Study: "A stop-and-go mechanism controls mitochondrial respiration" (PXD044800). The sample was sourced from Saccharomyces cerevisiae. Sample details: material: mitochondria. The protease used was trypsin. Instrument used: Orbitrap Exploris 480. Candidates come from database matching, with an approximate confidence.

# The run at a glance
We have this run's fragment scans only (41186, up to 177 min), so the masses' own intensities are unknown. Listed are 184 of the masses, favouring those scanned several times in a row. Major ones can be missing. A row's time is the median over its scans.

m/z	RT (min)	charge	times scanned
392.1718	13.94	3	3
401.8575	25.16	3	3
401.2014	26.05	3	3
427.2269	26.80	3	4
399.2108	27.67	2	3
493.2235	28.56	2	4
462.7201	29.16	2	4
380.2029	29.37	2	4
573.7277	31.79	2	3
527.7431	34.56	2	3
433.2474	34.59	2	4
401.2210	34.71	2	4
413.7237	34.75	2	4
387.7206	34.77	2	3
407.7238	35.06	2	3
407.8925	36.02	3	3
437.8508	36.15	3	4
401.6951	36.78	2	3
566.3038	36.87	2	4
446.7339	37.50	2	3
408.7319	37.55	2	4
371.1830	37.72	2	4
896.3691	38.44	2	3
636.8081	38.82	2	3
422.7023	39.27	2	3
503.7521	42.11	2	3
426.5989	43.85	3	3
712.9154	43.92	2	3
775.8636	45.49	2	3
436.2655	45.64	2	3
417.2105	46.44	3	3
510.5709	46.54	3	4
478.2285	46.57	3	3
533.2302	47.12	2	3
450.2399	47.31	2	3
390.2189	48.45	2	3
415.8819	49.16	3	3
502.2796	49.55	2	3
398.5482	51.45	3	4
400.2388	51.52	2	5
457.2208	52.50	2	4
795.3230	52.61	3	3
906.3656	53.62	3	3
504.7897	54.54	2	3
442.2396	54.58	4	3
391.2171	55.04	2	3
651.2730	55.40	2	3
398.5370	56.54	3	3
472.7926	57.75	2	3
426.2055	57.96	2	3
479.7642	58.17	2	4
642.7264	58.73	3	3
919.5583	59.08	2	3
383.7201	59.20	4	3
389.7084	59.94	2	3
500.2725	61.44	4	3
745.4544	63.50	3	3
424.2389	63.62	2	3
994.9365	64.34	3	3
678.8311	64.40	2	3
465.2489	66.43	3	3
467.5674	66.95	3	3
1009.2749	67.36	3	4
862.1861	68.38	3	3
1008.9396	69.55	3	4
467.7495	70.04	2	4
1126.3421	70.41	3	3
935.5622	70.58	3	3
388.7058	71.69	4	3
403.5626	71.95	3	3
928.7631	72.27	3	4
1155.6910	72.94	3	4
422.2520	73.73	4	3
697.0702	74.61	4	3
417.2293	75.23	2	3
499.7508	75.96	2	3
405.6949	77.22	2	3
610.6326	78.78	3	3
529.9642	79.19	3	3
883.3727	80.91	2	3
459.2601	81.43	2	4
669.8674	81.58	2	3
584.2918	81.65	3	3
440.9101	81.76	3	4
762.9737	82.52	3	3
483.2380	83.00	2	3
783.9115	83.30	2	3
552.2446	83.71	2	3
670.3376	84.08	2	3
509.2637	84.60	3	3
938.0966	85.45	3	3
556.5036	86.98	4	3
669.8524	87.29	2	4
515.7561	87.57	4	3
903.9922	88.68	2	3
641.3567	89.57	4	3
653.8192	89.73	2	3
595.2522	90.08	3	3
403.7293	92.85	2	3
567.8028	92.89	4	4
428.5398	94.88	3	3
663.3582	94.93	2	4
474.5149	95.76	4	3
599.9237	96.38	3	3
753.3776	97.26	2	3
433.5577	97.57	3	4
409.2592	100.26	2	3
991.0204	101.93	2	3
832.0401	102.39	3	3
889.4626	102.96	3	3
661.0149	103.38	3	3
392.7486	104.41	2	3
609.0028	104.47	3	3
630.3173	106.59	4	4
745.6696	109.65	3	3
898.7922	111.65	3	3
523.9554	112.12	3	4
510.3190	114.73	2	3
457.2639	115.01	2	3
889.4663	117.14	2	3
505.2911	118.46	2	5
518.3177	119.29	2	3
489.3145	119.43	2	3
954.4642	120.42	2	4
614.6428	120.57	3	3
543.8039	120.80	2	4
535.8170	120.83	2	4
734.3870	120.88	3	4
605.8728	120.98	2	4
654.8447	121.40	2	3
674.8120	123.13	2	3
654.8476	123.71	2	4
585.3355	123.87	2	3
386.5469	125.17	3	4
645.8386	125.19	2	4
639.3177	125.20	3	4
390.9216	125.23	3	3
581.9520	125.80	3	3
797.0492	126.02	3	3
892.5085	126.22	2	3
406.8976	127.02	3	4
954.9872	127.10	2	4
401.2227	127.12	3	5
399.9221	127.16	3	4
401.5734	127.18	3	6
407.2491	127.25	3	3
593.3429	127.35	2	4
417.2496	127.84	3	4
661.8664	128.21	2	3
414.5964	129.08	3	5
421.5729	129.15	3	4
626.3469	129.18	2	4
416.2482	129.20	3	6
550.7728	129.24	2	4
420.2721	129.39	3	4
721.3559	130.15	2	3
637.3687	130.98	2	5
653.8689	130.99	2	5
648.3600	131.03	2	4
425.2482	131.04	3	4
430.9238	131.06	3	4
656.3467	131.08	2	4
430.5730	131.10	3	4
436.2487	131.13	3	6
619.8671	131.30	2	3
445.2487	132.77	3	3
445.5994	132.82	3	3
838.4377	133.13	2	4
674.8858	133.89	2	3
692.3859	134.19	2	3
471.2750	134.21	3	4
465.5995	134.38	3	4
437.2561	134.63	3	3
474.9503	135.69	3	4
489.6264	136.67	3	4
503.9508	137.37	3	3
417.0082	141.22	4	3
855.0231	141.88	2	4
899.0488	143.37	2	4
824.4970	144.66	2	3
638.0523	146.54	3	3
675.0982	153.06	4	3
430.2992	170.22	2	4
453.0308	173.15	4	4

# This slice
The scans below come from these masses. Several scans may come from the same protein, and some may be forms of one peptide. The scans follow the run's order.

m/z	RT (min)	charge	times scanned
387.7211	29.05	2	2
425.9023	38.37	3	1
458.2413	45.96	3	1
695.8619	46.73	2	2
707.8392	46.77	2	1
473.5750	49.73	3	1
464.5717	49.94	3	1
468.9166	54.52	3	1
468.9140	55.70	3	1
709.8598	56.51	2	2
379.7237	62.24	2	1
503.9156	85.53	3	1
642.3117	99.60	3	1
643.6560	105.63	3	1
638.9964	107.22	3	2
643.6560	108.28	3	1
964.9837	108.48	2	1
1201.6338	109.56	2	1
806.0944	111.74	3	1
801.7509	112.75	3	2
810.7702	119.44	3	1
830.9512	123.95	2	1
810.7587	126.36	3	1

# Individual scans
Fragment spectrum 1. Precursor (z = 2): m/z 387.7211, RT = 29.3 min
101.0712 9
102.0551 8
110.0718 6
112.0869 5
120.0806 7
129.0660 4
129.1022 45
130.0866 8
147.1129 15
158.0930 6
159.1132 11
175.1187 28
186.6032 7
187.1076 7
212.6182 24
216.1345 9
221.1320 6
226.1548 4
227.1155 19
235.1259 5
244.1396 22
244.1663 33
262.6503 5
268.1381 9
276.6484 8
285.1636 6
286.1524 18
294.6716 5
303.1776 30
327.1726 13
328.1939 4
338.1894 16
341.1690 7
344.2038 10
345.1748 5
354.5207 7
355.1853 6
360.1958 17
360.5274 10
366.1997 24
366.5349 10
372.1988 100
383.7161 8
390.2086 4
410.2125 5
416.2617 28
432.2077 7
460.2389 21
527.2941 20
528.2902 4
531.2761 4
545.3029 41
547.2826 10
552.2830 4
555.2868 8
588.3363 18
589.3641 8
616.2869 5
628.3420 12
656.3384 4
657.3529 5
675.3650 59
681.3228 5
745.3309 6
Peptide: VSKSEPK
Assignment confidence: high, 95%
Source protein: Cytochrome b-c1 complex subunit 2, mitochondrial (QCR2, P07257)
What each peak is: 675.3650 (y6), 129.1022 (y1-H2O), 244.1663 (y2), 460.2389 (y4), 588.3363 (y5), 286.1524 (y5-NH3++), 338.1894 (y6++), 147.1129 (y1), 628.3420 (b6), 159.1132 (a2), 102.0551 (immonium E), 130.0866 (y1-NH3), 187.1076 (b2), 432.2077 (internal-SKSE), 657.3529 (y6-H2O), 345.1748 (internal-KSE), 294.6716 (y5++), 531.2761 (b5), 226.1548 (y2-H2O)

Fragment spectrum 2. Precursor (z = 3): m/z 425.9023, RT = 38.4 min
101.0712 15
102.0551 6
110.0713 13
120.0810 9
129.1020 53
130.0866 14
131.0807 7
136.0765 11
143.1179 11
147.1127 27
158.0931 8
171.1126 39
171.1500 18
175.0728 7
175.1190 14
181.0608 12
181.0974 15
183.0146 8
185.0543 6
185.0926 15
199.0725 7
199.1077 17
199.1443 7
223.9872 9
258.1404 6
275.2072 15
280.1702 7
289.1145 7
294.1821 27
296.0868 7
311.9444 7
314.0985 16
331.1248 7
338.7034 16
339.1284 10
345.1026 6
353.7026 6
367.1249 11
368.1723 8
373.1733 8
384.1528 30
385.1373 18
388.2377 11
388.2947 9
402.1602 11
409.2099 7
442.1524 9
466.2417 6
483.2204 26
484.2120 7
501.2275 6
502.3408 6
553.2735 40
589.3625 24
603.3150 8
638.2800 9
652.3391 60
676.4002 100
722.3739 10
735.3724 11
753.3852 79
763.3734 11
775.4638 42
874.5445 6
Peptide: QDSAVVSSNIKK
Assignment confidence: very high, 99%
Source protein: Cytochrome b-c1 complex subunit 2, mitochondrial (QCR2, P07257)
What each peak is: 676.4002 (y6), 129.1020 (y1-H2O), 775.4638 (y7), 384.1528 (b4-H2O), 147.1127 (y1), 483.2204 (b5-H2O), 589.3625 (y5), 385.1373 (b4-NH3), 314.0985 (b3-NH3), 338.7034 (y6++), 101.0712 (a1), 275.2072 (y2), 130.0866 (y1-NH3), 388.2377 (y7++), 402.1602 (b4), 388.2947 (y3), 373.1733 (internal-DSAV), 484.2120 (b5-NH3), 289.1145 (internal-SSN), 331.1248 (b3), 501.2275 (b5), 874.5445 (y8), 502.3408 (y4)

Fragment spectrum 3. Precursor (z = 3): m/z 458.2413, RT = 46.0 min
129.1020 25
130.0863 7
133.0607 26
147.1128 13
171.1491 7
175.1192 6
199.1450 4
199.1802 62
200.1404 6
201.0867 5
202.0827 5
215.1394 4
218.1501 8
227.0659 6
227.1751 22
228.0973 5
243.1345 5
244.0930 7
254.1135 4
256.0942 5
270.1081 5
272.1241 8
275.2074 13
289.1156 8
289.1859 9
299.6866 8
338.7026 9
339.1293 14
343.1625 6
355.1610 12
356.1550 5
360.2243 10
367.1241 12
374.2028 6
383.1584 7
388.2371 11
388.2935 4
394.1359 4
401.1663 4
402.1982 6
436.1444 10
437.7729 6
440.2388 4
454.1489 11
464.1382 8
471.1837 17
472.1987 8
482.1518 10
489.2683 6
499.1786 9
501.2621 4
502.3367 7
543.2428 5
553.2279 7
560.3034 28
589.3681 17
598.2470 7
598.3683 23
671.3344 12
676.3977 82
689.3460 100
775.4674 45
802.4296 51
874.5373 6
Against scan 2, this peptide measures about 97.02 Da heavier. Recurring here: that scan's y3, y4, y5, y6, y6++, y7, y7++ and y8. Shifted by that mass: scan 2's b4 to 499.1786 (b5 here), b5 to 598.2470 (b6 here).
Peptide: DQD[Dehydrated]SAVVSSNIKK
Assignment confidence: low, 60%
Also possible: DQDS[Dehydrated]AVVSSNIKK, very low, 30%
Source protein: Cytochrome b-c1 complex subunit 2, mitochondrial (QCR2, P07257)
What each peak is for the first candidate: 676.3977 (y6), 775.4674 (y7), 129.1020 (y1-H2O), 589.3681 (y5), 471.1837 (a5), 275.2074 (y2), 147.1128 (y1), 355.1610 (internal-D[Dehydrated]SAV), 388.2371 (y7++), 482.1518 (b5-NH3), 499.1786 (b5), 338.7026 (y6++), 289.1156 (internal-SSN), 502.3367 (y4), 598.2470 (b6), 130.0863 (y1-NH3), 244.0930 (b2), 227.0659 (b2-NH3), 437.7729 (y8++), 402.1982 (internal-SSNI), 874.5373 (y8), 256.0942 (internal-D[Dehydrated]SA), 388.2935 (y3)

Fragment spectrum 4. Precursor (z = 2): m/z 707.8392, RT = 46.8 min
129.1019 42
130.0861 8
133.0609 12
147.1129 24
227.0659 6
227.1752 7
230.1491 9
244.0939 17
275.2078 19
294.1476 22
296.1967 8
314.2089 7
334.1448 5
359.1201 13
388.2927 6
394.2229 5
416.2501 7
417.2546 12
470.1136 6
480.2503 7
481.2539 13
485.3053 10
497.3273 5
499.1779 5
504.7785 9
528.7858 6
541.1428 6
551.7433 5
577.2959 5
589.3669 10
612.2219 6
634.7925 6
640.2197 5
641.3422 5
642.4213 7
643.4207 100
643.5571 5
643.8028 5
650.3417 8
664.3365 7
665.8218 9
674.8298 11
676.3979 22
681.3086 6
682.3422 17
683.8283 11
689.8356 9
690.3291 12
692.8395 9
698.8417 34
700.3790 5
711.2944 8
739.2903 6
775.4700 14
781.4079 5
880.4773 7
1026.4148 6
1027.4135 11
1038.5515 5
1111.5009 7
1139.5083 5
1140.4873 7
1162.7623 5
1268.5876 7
Peptide: not identified

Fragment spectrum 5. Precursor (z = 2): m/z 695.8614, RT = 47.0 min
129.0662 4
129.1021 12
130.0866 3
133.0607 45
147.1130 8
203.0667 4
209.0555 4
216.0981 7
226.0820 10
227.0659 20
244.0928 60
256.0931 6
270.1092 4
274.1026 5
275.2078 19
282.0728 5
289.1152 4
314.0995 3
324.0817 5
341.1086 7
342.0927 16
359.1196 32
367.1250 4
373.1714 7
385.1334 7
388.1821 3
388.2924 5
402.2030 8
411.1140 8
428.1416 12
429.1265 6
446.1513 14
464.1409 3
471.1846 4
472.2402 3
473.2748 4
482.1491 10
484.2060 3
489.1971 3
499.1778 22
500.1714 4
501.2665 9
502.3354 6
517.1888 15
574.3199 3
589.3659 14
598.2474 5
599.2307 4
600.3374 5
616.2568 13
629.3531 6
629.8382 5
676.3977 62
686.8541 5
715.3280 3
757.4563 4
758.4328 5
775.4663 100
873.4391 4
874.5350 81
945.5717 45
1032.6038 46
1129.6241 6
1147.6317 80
Compared with scan 2, this peptide measures about 115.02 Da heavier. Shared peaks include scan 2's y1, y2, y3, y4, y5, y6, y7 and y8. Shifted by that mass: scan 2's b3 to 446.1513 (b4 here), b4 to 517.1888 (b5 here), b5 to 616.2568 (b6 here).
Peptide: DQDSAVVSSNIKK
Assignment confidence: very high, 99%
Source protein: Cytochrome b-c1 complex subunit 2, mitochondrial (QCR2, P07257)
What each peak is: 775.4663 (y7), 874.5350 (y8), 1147.6317 (y11), 676.3977 (y6), 244.0928 (b2), 1032.6038 (y10), 945.5717 (y9), 359.1196 (b3), 499.1778 (b5-H2O), 227.0659 (b2-NH3), 275.2078 (y2), 342.0927 (b3-NH3), 517.1888 (b5), 589.3659 (y5), 446.1513 (b4), 616.2568 (b6), 428.1416 (b4-H2O), 129.1021 (y1-H2O), 226.0820 (b2-H2O), 147.1130 (y1), 373.1714 (internal-DSAV), 341.1086 (b3-H2O), 216.0981 (a2), 256.0931 (internal-DSA-H2O), 1129.6241 (y11-H2O), 502.3354 (y4), 429.1265 (b4-NH3), 598.2474 (b6-H2O), 388.2924 (y3), 274.1026 (internal-DSA), 629.8382 (y12-NH3++), 686.8541 (precursor-H2O++), 289.1152 (internal-SSN), 757.4563 (y7-H2O), 203.0667 (internal-DS), 599.2307 (b6-NH3), 388.1821 (internal-VSSN), 130.0866 (y1-NH3), 715.3280 (b7), 489.1971 (a5), 574.3199 (y11++)

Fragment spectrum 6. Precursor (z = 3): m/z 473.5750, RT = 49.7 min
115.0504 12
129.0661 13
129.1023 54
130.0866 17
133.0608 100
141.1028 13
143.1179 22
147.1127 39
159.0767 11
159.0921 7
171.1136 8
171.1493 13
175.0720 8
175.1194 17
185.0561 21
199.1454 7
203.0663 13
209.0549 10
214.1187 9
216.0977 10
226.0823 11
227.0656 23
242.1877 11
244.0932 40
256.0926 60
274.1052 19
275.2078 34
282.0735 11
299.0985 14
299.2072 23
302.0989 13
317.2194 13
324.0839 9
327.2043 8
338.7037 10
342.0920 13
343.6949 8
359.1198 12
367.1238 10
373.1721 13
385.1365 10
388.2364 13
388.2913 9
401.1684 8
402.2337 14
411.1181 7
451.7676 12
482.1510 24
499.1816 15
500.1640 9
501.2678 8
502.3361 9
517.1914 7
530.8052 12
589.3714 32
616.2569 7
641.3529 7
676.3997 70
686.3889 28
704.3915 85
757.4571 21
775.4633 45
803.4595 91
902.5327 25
Against scan 5, the neutral mass is about 27.99 Da heavier. Shared peaks include scan 5's b3, b5, b6, y1, y2, y3, y4 and y5. Moved by the same mass: scan 5's y6 to 704.3915, y7 to 803.4595, y8 to 902.5327.
Peptide: DQDSAVVS[Formyl]SNIKK
Assignment confidence: moderate, 80%
Source protein: Cytochrome b-c1 complex subunit 2, mitochondrial (QCR2, P07257), if the peptide is right
What each peak is: 803.4595 (y7), 704.3915 (y6), 256.0926 (internal-DSA-H2O), 129.1023 (y1-H2O), 244.0932 (b2), 147.1127 (y1), 275.2078 (y2), 589.3714 (y5), 686.3889 (y6-H2O), 902.5327 (y8), 227.0656 (b2-NH3), 143.1179 (internal-AV-CO), 185.0561 (internal-DS-H2O), 274.1052 (internal-DSA), 130.0866 (y1-NH3), 499.1816 (b5-H2O), 402.2337 (y7++), 171.1493 (internal-VV-CO), 342.0920 (b3-NH3), 203.0663 (internal-DS), 373.1721 (internal-DSAV), 530.8052 (y10++), 359.1198 (b3), 451.7676 (y8++), 226.0823 (b2-H2O), 159.0767 (internal-SA), 242.1877 (internal-IK), 216.0977 (a2), 500.1640 (b5-NH3), 502.3361 (y4), 388.2913 (y3), 343.6949 (y6-H2O++), 175.0720 (internal-DS-CO), 171.1136 (internal-AV), 517.1914 (b5), 616.2569 (b6), 199.1454 (internal-VV)

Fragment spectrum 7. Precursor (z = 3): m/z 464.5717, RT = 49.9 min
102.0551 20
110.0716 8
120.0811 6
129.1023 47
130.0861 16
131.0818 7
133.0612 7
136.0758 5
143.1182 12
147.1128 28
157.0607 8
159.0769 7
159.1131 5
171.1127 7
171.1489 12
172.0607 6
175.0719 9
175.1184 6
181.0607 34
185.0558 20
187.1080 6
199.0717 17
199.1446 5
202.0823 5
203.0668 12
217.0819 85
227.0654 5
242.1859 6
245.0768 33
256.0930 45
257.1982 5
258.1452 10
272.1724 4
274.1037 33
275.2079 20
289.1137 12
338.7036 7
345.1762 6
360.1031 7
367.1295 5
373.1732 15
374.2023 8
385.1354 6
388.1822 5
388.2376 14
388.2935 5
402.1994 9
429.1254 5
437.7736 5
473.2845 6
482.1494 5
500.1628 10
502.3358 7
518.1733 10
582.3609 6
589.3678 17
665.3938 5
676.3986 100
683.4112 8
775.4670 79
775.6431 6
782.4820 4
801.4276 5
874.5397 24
Against scan 5, the neutral mass is about 0.99 Da heavier. The peaks in common include that scan's y1, y2, y3, y4, y5, y6, y7 and y8. Shifted by that mass: scan 5's b2 to 245.0768, b3 to 360.1031, b5 to 518.1733.
Peptide: DQ[Deamidated]DSAVVSSNIKK
Assignment confidence: very high, 98%
Source protein: Cytochrome b-c1 complex subunit 2, mitochondrial (QCR2, P07257)
What each peak is: 676.3986 (y6), 217.0819 (a2), 775.4670 (y7), 129.1023 (y1-H2O), 256.0930 (internal-DSA-H2O), 245.0768 (b2), 274.1037 (internal-DSA), 147.1128 (y1), 874.5397 (y8), 185.0558 (internal-DS-H2O), 275.2079 (y2), 589.3678 (y5), 130.0861 (y1-NH3), 373.1732 (internal-DSAV), 388.2376 (y7++), 171.1489 (internal-VV-CO), 143.1182 (internal-AV-CO), 203.0668 (internal-DS), 289.1137 (internal-SSN), 518.1733 (b5), 258.1452 (internal-SAV), 500.1628 (b5-H2O), 402.1994 (internal-SSNI), 175.0719 (internal-SS), 157.0607 (internal-SS-H2O), 159.0769 (internal-SA), 360.1031 (b3), 131.0818 (internal-SA-CO), 338.7036 (y6++), 171.1127 (internal-AV), 502.3358 (y4), 187.1080 (internal-VS), 242.1859 (internal-IK), 429.1254 (b4-H2O), 202.0823 (internal-SN), 388.2935 (y3), 199.1446 (internal-VV), 159.1131 (internal-VS-CO), 437.7736 (y8++), 257.1982 (y2-H2O), 388.1822 (internal-VSSN), 227.0654 (b2-H2O)

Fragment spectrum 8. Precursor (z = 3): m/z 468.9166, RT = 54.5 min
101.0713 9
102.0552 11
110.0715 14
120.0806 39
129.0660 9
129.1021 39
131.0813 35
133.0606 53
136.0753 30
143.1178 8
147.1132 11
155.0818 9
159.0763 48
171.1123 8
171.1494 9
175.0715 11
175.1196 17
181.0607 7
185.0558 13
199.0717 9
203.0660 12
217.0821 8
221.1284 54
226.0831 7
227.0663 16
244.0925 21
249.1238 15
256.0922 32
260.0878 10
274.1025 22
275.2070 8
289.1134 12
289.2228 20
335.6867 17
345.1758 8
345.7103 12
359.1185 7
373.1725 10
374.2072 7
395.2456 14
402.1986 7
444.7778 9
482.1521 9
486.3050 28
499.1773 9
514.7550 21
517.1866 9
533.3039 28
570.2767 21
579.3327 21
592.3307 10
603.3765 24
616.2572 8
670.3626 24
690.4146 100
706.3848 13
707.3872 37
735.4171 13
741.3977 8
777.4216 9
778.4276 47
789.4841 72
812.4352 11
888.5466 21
Relative to scan 5, the neutral mass is about 14.02 Da heavier. The peaks in common include scan 5's b2, b3, b5, b6 and y1. Moved by the same mass: scan 5's y2 to 289.2228, y5 to 603.3765, y6 to 690.4146, y7 to 789.4841, y8 to 888.5466.
Peptide: DQDSAVVSSNIK[Methyl]K
Assignment confidence: high, 85%
Source protein: Cytochrome b-c1 complex subunit 2, mitochondrial (QCR2, P07257)
What each peak is: 690.4146 (y6), 789.4841 (y7), 129.1021 (y1-H2O), 256.0922 (internal-DSA-H2O), 603.3765 (y5), 274.1025 (internal-DSA), 244.0925 (b2), 888.5466 (y8), 289.2228 (y2), 227.0663 (b2-NH3), 395.2456 (y7++), 289.1134 (internal-SSN), 345.7103 (y6++), 147.1132 (y1), 373.1725 (internal-DSAV), 499.1773 (b5-H2O), 101.0713 (immonium Q), 444.7778 (y8++), 517.1866 (b5), 616.2572 (b6), 226.0831 (b2-H2O), 402.1986 (internal-SSNI), 359.1185 (b3)

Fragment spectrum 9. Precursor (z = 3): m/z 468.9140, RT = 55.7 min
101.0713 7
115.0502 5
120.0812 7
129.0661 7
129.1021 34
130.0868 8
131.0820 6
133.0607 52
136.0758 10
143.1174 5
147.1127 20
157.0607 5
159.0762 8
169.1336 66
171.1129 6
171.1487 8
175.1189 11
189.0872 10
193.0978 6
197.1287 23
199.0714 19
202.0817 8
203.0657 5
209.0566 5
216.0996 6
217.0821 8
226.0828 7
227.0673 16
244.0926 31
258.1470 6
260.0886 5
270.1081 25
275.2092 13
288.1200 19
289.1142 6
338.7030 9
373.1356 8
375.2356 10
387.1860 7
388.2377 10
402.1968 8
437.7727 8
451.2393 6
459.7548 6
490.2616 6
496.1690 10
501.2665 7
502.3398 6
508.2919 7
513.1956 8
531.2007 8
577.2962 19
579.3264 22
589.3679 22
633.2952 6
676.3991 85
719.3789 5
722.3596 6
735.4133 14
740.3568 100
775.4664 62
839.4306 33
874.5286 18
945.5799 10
Peptide: unidentified

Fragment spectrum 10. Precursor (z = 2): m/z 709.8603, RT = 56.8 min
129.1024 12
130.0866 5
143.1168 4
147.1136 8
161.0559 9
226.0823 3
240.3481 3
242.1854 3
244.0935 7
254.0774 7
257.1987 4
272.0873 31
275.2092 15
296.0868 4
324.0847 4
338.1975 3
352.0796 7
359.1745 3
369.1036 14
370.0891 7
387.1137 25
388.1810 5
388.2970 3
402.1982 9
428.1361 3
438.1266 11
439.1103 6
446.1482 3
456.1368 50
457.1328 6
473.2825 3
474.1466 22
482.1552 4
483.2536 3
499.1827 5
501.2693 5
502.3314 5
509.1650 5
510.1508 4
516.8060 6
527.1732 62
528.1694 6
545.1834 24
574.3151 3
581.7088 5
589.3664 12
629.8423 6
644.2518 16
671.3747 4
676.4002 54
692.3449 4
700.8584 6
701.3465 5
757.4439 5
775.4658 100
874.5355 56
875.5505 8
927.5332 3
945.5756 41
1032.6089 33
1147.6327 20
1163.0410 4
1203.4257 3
Relative to scan 5, the neutral mass is about 28.00 Da heavier. The peaks in common include scan 5's y5, y6, y7, y8, y9, y10, y11 and y11++. Moved by the same mass: scan 5's b2 to 272.0873, b3 to 387.1137, b4 to 474.1466, b5 to 545.1834, b6 to 644.2518.
Peptide: [Formyl]-DQDSAVVSSNIKK
Assignment confidence: high, 90%
Source protein: Cytochrome b-c1 complex subunit 2, mitochondrial (QCR2, P07257)
What each peak is: 775.4658 (y7), 527.1732 (b5-H2O), 874.5355 (y8), 676.4002 (y6), 456.1368 (b4-H2O), 945.5756 (y9), 1032.6089 (y10), 272.0873 (b2), 387.1137 (b3), 545.1834 (b5), 474.1466 (b4), 1147.6327 (y11), 644.2518 (b6), 275.2092 (y2), 369.1036 (b3-H2O), 129.1024 (y1-H2O), 589.3664 (y5), 402.1982 (internal-SSNI), 147.1136 (y1), 244.0935 (a2), 370.0891 (b3-NH3), 254.0774 (b2-H2O), 700.8584 (precursor-H2O++), 629.8423 (y12-NH3++), 516.8060 (y10++), 701.3465 (precursor-NH3++), 130.0866 (y1-NH3), 502.3314 (y4), 388.1810 (internal-VSSN), 257.1987 (y2-H2O), 473.2825 (y9++), 388.2970 (y3), 242.1854 (internal-IK), 446.1482 (a4), 574.3151 (y11++)

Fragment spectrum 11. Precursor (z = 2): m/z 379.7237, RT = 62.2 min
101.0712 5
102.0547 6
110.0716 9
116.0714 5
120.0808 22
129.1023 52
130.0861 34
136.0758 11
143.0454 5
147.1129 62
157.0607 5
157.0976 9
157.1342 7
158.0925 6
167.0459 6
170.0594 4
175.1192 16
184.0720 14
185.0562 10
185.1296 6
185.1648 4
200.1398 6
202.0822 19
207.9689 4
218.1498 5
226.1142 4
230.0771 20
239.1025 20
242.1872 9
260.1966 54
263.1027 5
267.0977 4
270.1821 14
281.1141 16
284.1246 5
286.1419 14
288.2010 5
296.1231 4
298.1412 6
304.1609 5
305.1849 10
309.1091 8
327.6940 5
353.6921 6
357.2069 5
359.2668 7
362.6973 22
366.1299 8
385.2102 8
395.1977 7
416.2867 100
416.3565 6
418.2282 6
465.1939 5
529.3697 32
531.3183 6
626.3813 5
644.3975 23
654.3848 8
Peptide: NDLGVLK
Assignment confidence: very high, 99%
Source protein: Protein ISD11 (ISD11, Q6Q560)
What each peak is: 416.2867 (y4), 147.1129 (y1), 260.1966 (y2), 129.1023 (y1-H2O), 130.0861 (y1-NH3), 529.3697 (y5), 644.3975 (y6), 230.0771 (b2), 202.0822 (a2), 286.1419 (internal-DLG), 270.1821 (internal-LGV), 242.1872 (y2-H2O), 157.0976 (internal-GV), 385.2102 (internal-DLGV), 359.2668 (y3), 626.3813 (y6-H2O)

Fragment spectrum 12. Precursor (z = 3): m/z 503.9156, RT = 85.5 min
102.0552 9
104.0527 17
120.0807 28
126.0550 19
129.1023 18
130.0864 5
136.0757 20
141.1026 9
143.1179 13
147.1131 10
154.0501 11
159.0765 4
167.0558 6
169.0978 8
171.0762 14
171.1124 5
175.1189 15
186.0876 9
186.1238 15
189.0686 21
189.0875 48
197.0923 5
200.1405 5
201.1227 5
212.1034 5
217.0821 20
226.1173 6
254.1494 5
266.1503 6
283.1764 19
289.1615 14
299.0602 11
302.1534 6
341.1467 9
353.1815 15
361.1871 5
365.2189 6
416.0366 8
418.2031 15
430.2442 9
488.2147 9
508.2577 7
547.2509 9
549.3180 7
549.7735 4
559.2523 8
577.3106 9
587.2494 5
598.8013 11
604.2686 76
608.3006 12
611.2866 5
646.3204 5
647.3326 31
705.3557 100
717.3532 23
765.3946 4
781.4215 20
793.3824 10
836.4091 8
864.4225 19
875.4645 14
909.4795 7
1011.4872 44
Peptide: SEPK[Carbamidomethyl]FFLGEENR
Assignment confidence: high, 90%
Source protein: Cytochrome b-c1 complex subunit 2, mitochondrial (QCR2, P07257)
What each peak is: 604.2686 (y5), 189.0875 (a2), 1011.4872 (y8), 647.3326 (y10++), 120.0807 (immonium F), 717.3532 (y6), 217.0821 (b2), 283.1764 (internal-PK[Carbamidomethyl]), 864.4225 (y7), 418.2031 (y3), 175.1189 (y1), 289.1615 (y2), 143.1179 (internal-LG-CO), 598.8013 (y9++), 793.3824 (b6), 430.2442 (internal-PK[Carbamidomethyl]F), 102.0552 (immonium E), 547.2509 (y4), 577.3106 (internal-PK[Carbamidomethyl]FF), 646.3204 (b5), 171.1124 (internal-LG), 587.2494 (y5-NH3), 611.2866 (b10++), 765.3946 (a6)

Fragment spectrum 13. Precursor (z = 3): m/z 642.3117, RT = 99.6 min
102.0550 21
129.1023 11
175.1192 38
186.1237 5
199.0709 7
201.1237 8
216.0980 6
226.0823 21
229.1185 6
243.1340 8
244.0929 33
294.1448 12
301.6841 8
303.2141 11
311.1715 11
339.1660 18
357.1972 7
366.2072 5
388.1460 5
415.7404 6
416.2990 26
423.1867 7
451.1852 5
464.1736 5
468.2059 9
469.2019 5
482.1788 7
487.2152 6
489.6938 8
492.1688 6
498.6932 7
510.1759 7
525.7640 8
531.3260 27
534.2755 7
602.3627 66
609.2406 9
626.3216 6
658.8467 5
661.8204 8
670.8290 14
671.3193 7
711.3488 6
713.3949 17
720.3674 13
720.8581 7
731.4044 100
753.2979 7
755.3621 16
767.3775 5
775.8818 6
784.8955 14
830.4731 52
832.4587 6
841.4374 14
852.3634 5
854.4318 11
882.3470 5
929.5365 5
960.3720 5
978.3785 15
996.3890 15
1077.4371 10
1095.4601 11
Peptide: ENLEVSGENVVEADLKR plus an aluminium ion in place of three protons (+23.958 Da), site not determined
Assignment confidence: high, 90%
Source protein: Cytochrome b-c1 complex subunit 2, mitochondrial (QCR2, P07257)
What each peak is: 731.4044 (y6), 602.3627 (y5), 830.4731 (y7), 175.1192 (y1), 244.0929 (b2), 531.3260 (y4), 416.2990 (y3), 102.0550 (a1), 226.0823 (b2-H2O), 339.1660 (b3-H2O), 713.3949 (y6-H2O), 978.3785 (b9-H2O), 996.3890 (b9), 1095.4601 (b10), 303.2141 (y2), 1077.4371 (b10-H2O), 609.2406 (b5), 301.6841 (y5++), 201.1237 (internal-VE-CO), 753.2979 (b7), 510.1759 (b4), 357.1972 (y6-H2O++), 775.8818 (y14-H2O++), 492.1688 (b4-H2O), 229.1185 (internal-VE), 216.0980 (a2), 415.7404 (y7++), 929.5365 (y8), 882.3470 (b8), 388.1460 (internal-SGEN), 658.8467 (y12++), 366.2072 (y6++)

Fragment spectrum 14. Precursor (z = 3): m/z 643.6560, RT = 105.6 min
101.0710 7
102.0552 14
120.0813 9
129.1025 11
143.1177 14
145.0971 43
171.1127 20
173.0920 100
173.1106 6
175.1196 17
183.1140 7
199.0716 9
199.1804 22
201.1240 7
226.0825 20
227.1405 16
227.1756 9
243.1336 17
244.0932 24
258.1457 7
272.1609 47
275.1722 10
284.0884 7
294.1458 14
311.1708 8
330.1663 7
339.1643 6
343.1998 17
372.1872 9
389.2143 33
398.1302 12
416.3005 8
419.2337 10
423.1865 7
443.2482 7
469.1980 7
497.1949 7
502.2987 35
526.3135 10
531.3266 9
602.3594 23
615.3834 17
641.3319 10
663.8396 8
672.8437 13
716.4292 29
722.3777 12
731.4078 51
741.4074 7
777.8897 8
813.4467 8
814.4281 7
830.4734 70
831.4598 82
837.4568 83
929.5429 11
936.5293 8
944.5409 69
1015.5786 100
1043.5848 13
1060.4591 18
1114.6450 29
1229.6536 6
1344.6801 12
Against scan 13, this peptide measures about 4.03 Da heavier. Shared peaks include scan 13's b2, y1, y3, y4, y5, y6, y7 and y8.
Peptide: ENLEVS[Formyl]GENVVEADLKR
Assignment confidence: high, 90%
Source protein: Cytochrome b-c1 complex subunit 2, mitochondrial (QCR2, P07257)
What each peak is: 830.4734 (y7), 731.4078 (y6), 244.0932 (b2), 602.3594 (y5), 226.0825 (b2-H2O), 175.1196 (y1), 102.0552 (a1), 1043.5848 (y9), 672.8437 (y12++), 722.3777 (y13++), 1344.6801 (y12), 929.5429 (y8), 531.3266 (y4), 813.4467 (y7-NH3), 663.8396 (y12-H2O++), 416.3005 (y3), 777.8897 (y14-H2O++), 469.1980 (b4-NH3), 339.1643 (b3-H2O), 1229.6536 (y11)

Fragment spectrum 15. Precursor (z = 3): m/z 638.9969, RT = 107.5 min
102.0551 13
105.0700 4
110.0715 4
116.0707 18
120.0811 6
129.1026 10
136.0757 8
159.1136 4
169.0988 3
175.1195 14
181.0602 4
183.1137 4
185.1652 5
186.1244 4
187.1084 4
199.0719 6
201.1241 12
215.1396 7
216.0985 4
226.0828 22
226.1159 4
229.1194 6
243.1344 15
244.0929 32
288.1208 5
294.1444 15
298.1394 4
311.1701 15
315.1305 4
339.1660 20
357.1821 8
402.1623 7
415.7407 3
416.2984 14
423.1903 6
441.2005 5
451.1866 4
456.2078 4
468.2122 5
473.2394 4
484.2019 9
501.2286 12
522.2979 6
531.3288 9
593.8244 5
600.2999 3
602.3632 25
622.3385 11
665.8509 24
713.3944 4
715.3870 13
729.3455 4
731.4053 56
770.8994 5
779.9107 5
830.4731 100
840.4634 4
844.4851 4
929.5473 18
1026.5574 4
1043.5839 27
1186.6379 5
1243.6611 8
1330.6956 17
Compared with scan 13, this peptide measures about 9.94 Da lighter. Recurring here: scan 13's y1, y3, y4, y5, y6, y7, y7++ and y8.
Peptide: ENLEVSGE[Methyl]NVVEADLKR
Assignment confidence: high, 90%
Source protein: Cytochrome b-c1 complex subunit 2, mitochondrial (QCR2, P07257)
What each peak is: 830.4731 (y7), 731.4053 (y6), 244.0929 (b2), 1043.5839 (y9), 602.3632 (y5), 665.8509 (y12++), 226.0828 (b2-H2O), 339.1660 (b3-H2O), 929.5473 (y8), 1330.6956 (y12), 243.1344 (internal-LE), 416.2984 (y3), 175.1195 (y1), 715.3870 (y13++), 102.0551 (a1), 201.1241 (internal-EV-CO), 622.3385 (y11++), 531.3288 (y4), 1243.6611 (y11), 357.1821 (b3), 402.1623 (internal-SGE[Methyl]N), 215.1396 (internal-LE-CO), 229.1194 (internal-EV), 522.2979 (y9++), 779.9107 (y14++), 468.2122 (b4-H2O), 593.8244 (y10++), 1186.6379 (y10), 770.8994 (y14-H2O++), 288.1208 (internal-SGE[Methyl]), 713.3944 (y6-H2O), 315.1305 (internal-GE[Methyl]N), 216.0985 (a2), 729.3455 (b7), 159.1136 (internal-VS-CO), 187.1084 (internal-VS), 1026.5574 (y9-NH3), 415.7407 (y7++), 169.0988 (internal-VS-H2O)

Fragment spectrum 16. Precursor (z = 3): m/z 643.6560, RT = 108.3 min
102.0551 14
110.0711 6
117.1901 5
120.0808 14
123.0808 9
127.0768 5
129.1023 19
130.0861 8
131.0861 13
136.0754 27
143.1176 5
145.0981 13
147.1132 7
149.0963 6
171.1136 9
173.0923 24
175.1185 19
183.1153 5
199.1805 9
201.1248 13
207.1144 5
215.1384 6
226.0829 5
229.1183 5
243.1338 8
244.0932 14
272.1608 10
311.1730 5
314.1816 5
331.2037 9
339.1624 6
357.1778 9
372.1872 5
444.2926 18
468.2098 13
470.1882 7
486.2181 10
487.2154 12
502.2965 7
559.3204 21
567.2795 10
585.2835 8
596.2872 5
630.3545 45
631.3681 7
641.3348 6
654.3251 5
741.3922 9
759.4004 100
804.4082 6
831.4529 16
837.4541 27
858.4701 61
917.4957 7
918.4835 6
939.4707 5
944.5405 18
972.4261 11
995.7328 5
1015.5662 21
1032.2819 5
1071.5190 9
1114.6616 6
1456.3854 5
Against scan 15, this peptide measures about 13.98 Da heavier. Recurring here: scan 15's b2, b3 and y1.
Peptide: ENLEVSGENVVEADLK[Formyl]R
Assignment confidence: high, 90%
Source protein: Cytochrome b-c1 complex subunit 2, mitochondrial (QCR2, P07257)
What each peak is: 759.4004 (y6), 858.4701 (y7), 630.3545 (y5), 559.3204 (y4), 175.1185 (y1), 444.2926 (y3), 102.0551 (a1), 244.0932 (b2), 201.1248 (internal-EV-CO), 468.2098 (b4-H2O), 972.4261 (b9), 486.2181 (b4), 567.2795 (b5-H2O), 357.1778 (b3), 741.3922 (y6-H2O), 331.2037 (y2), 243.1338 (internal-LE), 585.2835 (b5), 339.1624 (b3-H2O), 215.1384 (internal-LE-CO), 226.0829 (b2-H2O), 314.1816 (y2-NH3), 229.1183 (internal-EV)

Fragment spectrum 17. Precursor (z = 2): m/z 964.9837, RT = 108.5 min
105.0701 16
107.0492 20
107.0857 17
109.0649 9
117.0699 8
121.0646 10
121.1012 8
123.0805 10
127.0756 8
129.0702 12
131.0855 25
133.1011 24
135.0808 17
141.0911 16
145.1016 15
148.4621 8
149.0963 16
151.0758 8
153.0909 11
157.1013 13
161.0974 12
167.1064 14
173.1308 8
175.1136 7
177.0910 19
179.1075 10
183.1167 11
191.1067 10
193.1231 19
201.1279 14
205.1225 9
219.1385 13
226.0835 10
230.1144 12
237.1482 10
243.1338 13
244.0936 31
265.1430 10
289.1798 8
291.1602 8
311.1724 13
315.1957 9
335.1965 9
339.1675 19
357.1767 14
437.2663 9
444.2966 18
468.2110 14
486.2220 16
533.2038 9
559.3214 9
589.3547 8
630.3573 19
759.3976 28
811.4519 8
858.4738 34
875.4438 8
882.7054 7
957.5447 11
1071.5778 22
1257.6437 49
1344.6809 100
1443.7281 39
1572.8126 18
Same neutral mass as scan 16, at another charge and at about the same time. Recurring here: scan 16's b2, b3, b4, y3, y4, y5, y6 and y7.
Peptide: ENLEVSGENVVEADLK[Formyl]R
Assignment confidence: high, 90%
Source protein: Cytochrome b-c1 complex subunit 2, mitochondrial (QCR2, P07257)
What each peak is: 1344.6809 (y12), 1257.6437 (y11), 1443.7281 (y13), 858.4738 (y7), 244.0936 (b2), 759.3976 (y6), 1071.5778 (y9), 339.1675 (b3-H2O), 630.3573 (y5), 444.2966 (y3), 1572.8126 (y14), 486.2220 (b4), 357.1767 (b3), 468.2110 (b4-H2O), 243.1338 (internal-LE), 957.5447 (y8), 226.0835 (b2-H2O), 559.3214 (y4)

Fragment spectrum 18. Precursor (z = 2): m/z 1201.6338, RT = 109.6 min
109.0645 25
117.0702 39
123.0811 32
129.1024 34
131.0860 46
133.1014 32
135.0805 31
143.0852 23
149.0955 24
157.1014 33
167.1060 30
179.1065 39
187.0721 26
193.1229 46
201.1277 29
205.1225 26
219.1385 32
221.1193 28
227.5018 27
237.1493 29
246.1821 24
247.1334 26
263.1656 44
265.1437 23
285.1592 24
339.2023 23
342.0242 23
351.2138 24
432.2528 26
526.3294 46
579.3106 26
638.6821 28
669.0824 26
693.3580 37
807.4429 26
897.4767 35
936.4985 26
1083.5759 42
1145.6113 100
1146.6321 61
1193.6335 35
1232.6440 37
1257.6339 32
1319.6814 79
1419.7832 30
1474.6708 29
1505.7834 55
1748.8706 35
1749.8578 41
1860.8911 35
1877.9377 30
Peptide: LKNAVQNESVSSPIELNFDAVK
Assignment confidence: high, 90%
Source protein: Cytochrome b-c1 complex subunit 2, mitochondrial (QCR2, P07257)
What each peak is: 1145.6113 (y10), 1319.6814 (y12), 1505.7834 (y14), 526.3294 (b5), 1083.5759 (b10), 1232.6440 (y11), 693.3580 (y6), 897.4767 (b8), 1748.8706 (y16), 129.1024 (y1-H2O), 1257.6339 (b12), 579.3106 (y5), 432.2528 (y4), 246.1821 (y2), 339.2023 (b3-NH3)

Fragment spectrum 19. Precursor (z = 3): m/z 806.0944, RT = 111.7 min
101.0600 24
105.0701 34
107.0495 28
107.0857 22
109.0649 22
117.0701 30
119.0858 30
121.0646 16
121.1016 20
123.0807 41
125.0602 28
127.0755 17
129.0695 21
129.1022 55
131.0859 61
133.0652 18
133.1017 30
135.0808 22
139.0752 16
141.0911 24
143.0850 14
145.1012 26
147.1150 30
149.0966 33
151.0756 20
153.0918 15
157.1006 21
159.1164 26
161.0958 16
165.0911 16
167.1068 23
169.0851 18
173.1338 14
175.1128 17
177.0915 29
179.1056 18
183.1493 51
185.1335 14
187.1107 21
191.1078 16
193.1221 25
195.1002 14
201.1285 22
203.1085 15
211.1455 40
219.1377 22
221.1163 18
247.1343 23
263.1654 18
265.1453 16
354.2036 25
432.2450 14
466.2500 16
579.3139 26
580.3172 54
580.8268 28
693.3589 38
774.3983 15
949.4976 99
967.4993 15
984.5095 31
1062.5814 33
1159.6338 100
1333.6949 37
Peptide: LKNAVQNESVSSPIE[Methyl]LNFDAVK
Assignment confidence: low, 40%
Source protein: Cytochrome b-c1 complex subunit 2, mitochondrial (QCR2, P07257), if the peptide is right
What each peak is: 1159.6338 (y10), 949.4976 (y8), 129.1022 (y1-H2O), 580.3172 (y10++), 693.3589 (y6), 1333.6949 (y12), 1062.5814 (y9), 984.5095 (b9), 147.1150 (y1), 579.3139 (y5), 354.2036 (internal-PIE[Methyl]), 466.2500 (y8-H2O++), 432.2450 (y4)

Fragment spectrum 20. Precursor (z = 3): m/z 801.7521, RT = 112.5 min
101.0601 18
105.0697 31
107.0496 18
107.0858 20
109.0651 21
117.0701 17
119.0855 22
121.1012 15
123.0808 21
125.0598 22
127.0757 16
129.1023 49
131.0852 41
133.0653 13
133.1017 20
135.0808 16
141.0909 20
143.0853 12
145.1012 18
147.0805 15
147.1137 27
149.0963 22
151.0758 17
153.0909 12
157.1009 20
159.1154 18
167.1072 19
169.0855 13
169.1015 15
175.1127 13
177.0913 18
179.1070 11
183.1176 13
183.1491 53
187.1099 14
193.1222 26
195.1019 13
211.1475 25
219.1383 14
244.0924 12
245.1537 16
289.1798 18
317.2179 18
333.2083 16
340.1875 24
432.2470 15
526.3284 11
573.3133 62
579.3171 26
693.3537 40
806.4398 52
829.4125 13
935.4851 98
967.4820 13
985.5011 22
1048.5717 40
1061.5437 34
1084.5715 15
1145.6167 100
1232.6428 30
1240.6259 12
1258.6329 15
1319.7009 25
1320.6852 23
Relative to scan 18, this peptide measures about 0.98 Da heavier. Recurring here: that scan's b5, y4, y5, y6, y10, y11 and y12. Moved by the same mass: scan 18's b10 to 1084.5715, b12 to 1258.6329.
Peptide: LKNAVQN[Deamidated]ESVSSPIELNFDAVK
Assignment confidence: low, 50%
Also possible: LKNAVQ[Deamidated]NESVSSPIELNFDAVK, low, 40%; LKN[Deamidated]AVQNESVSSPIELNFDAVK, very low, 5%
Source protein: Cytochrome b-c1 complex subunit 2, mitochondrial (QCR2, P07257)
What each peak is for the first candidate: 1145.6167 (y10), 935.4851 (y8), 573.3133 (y10++), 806.4398 (y7), 129.1023 (y1-H2O), 1048.5717 (y9), 693.3537 (y6), 1232.6428 (y11), 147.1137 (y1), 579.3171 (y5), 1319.7009 (y12), 340.1875 (internal-PIE), 985.5011 (b9), 317.2179 (y3), 159.1154 (y3++), 432.2470 (y4), 1084.5715 (b10), 1258.6329 (b12), 187.1099 (internal-SV), 967.4820 (b9-H2O), 244.0924 (internal-QN[Deamidated]), 1240.6259 (b12-H2O), 526.3284 (b5)

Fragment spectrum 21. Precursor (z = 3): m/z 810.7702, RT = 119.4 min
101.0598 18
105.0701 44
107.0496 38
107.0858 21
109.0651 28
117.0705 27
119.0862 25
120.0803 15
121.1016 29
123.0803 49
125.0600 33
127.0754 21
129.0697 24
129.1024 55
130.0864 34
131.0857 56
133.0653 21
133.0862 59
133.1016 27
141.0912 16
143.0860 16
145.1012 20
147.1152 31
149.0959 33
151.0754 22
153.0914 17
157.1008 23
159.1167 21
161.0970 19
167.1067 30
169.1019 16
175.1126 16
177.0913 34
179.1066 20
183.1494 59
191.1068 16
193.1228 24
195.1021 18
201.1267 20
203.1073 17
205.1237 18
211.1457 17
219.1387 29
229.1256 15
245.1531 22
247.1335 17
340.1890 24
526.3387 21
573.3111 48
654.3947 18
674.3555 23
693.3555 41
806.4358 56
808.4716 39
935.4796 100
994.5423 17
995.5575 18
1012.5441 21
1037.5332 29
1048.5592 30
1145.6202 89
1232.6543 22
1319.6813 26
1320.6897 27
Peptide: no reliable match

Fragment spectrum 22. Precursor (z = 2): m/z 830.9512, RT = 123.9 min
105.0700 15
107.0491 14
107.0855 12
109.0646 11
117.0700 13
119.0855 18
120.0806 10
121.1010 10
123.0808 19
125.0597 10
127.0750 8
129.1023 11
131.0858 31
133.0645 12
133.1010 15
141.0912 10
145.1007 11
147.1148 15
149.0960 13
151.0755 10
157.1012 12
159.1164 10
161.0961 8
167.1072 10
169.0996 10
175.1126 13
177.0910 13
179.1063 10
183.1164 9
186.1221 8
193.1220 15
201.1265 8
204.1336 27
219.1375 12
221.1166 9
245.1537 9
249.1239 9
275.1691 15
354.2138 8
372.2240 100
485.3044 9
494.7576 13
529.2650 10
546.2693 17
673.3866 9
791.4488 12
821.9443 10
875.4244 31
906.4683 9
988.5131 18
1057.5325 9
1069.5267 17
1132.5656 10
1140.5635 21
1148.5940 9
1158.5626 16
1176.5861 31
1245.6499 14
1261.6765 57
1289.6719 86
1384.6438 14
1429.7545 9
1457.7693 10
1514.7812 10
Peptide: [Formyl]-RFVDESLLSTLPAGK
Assignment confidence: low, 50%
Source protein: Cytochrome b-c1 complex subunit 2, mitochondrial (QCR2, P07257), if the peptide is right
What each peak is: 372.2240 (y4), 1289.6719 (b11), 1261.6765 (a11), 1176.5861 (b10), 875.4244 (b7), 204.1336 (y2), 988.5131 (b8), 546.2693 (b4), 147.1148 (y1), 275.1691 (y3), 494.7576 (b8++), 129.1023 (y1-H2O), 1514.7812 (b14), 529.2650 (b9-H2O++), 821.9443 (precursor-H2O++), 120.0806 (immonium F), 1457.7693 (b13), 673.3866 (y7), 485.3044 (y5), 1148.5940 (a10), 1057.5325 (b9-H2O), 186.1221 (y2-H2O), 354.2138 (y4-H2O)

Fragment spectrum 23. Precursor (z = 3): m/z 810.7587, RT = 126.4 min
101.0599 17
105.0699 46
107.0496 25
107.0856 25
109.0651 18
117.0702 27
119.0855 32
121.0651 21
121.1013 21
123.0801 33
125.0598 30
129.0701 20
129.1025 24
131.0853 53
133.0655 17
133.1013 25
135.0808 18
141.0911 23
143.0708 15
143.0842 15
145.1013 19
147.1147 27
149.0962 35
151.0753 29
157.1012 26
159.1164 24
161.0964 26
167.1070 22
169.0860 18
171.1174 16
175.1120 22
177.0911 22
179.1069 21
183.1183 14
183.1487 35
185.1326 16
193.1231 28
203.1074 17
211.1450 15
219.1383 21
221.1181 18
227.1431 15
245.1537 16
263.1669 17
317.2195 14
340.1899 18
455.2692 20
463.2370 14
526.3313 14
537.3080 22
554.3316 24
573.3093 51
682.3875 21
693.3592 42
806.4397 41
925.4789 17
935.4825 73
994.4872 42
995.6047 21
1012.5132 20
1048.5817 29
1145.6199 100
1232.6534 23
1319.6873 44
Relative to scan 18, the neutral mass is about 28.00 Da heavier. Shared peaks include that scan's y6, y10, y11 and y12. Moved by the same mass: that scan's b5 to 554.3316, b8 to 925.4789.
Peptide: [Formyl]-LKNAVQNESVSSPIELNFDAVK
Assignment confidence: moderate, 75%
Also possible: LK[Formyl]NAVQNESVSSPIELNFDAVK, very low, 5%
Source protein: Cytochrome b-c1 complex subunit 2, mitochondrial (QCR2, P07257), if the peptide is right
What each peak is for the first candidate: 1145.6199 (y10), 935.4825 (y8), 573.3093 (y10++), 1319.6873 (y12), 994.4872 (b9-H2O), 693.3592 (y6), 806.4397 (y7), 1048.5817 (y9), 147.1147 (y1), 129.1025 (y1-H2O), 554.3316 (b5), 1232.6534 (y11), 537.3080 (b5-NH3), 682.3875 (b6), 1012.5132 (b9), 455.2692 (b4), 340.1899 (internal-PIE), 925.4789 (b8), 463.2370 (b8++), 317.2195 (y3)

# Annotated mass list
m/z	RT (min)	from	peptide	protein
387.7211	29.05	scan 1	VSKSEPK	QCR2
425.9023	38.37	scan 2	QDSAVVSSNIKK	QCR2
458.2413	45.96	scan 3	DQD[Dehydrated]SAVVSSNIKK (site uncertain)	QCR2
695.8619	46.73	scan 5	DQDSAVVSSNIKK	QCR2
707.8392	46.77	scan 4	no label	-
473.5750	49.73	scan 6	DQDSAVVS[Formyl]SNIKK (uncertain)	QCR2, if the peptide is right
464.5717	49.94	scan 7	DQ[Deamidated]DSAVVSSNIKK	QCR2
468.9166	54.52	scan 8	DQDSAVVSSNIK[Methyl]K	QCR2
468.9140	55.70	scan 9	no label	-
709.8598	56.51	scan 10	[Formyl]-DQDSAVVSSNIKK	QCR2
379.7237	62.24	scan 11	NDLGVLK	ISD11
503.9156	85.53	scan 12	SEPK[Carbamidomethyl]FFLGEENR	QCR2
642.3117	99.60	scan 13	ENLEVSGENVVEADLKR and an aluminium ion in place of three protons (+23.958 Da), position not fixed by the fragments	QCR2
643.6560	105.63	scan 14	ENLEVS[Formyl]GENVVEADLKR	QCR2
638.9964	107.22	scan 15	ENLEVSGE[Methyl]NVVEADLKR	QCR2
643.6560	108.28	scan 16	ENLEVSGENVVEADLK[Formyl]R	QCR2
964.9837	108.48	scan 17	ENLEVSGENVVEADLK[Formyl]R	QCR2
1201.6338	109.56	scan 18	LKNAVQNESVSSPIELNFDAVK	QCR2
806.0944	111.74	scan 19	LKNAVQNESVSSPIE[Methyl]LNFDAVK (only a guess)	QCR2, if the peptide is right
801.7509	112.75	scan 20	LKNAVQN[Deamidated]ESVSSPIELNFDAVK (site uncertain)	QCR2
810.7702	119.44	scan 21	no label	-
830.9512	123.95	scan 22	[Formyl]-RFVDESLLSTLPAGK (only a guess)	QCR2, if the peptide is right
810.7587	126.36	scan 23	[Formyl]-LKNAVQNESVSSPIELNFDAVK (uncertain)	QCR2, if the peptide is right

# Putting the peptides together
- Scans 1, 2, 3, 5, 7, 8, 10, 12, 13, 14, 15, 16, 17, 18 and 20: 6 peptides of Cytochrome b-c1 complex subunit 2, mitochondrial (QCR2, P07257). These scans cover residues 183-199, 216-230, 291-303 and 323-344 of its 368 residues. Scans 6, 19, 22 and 23 may belong here too.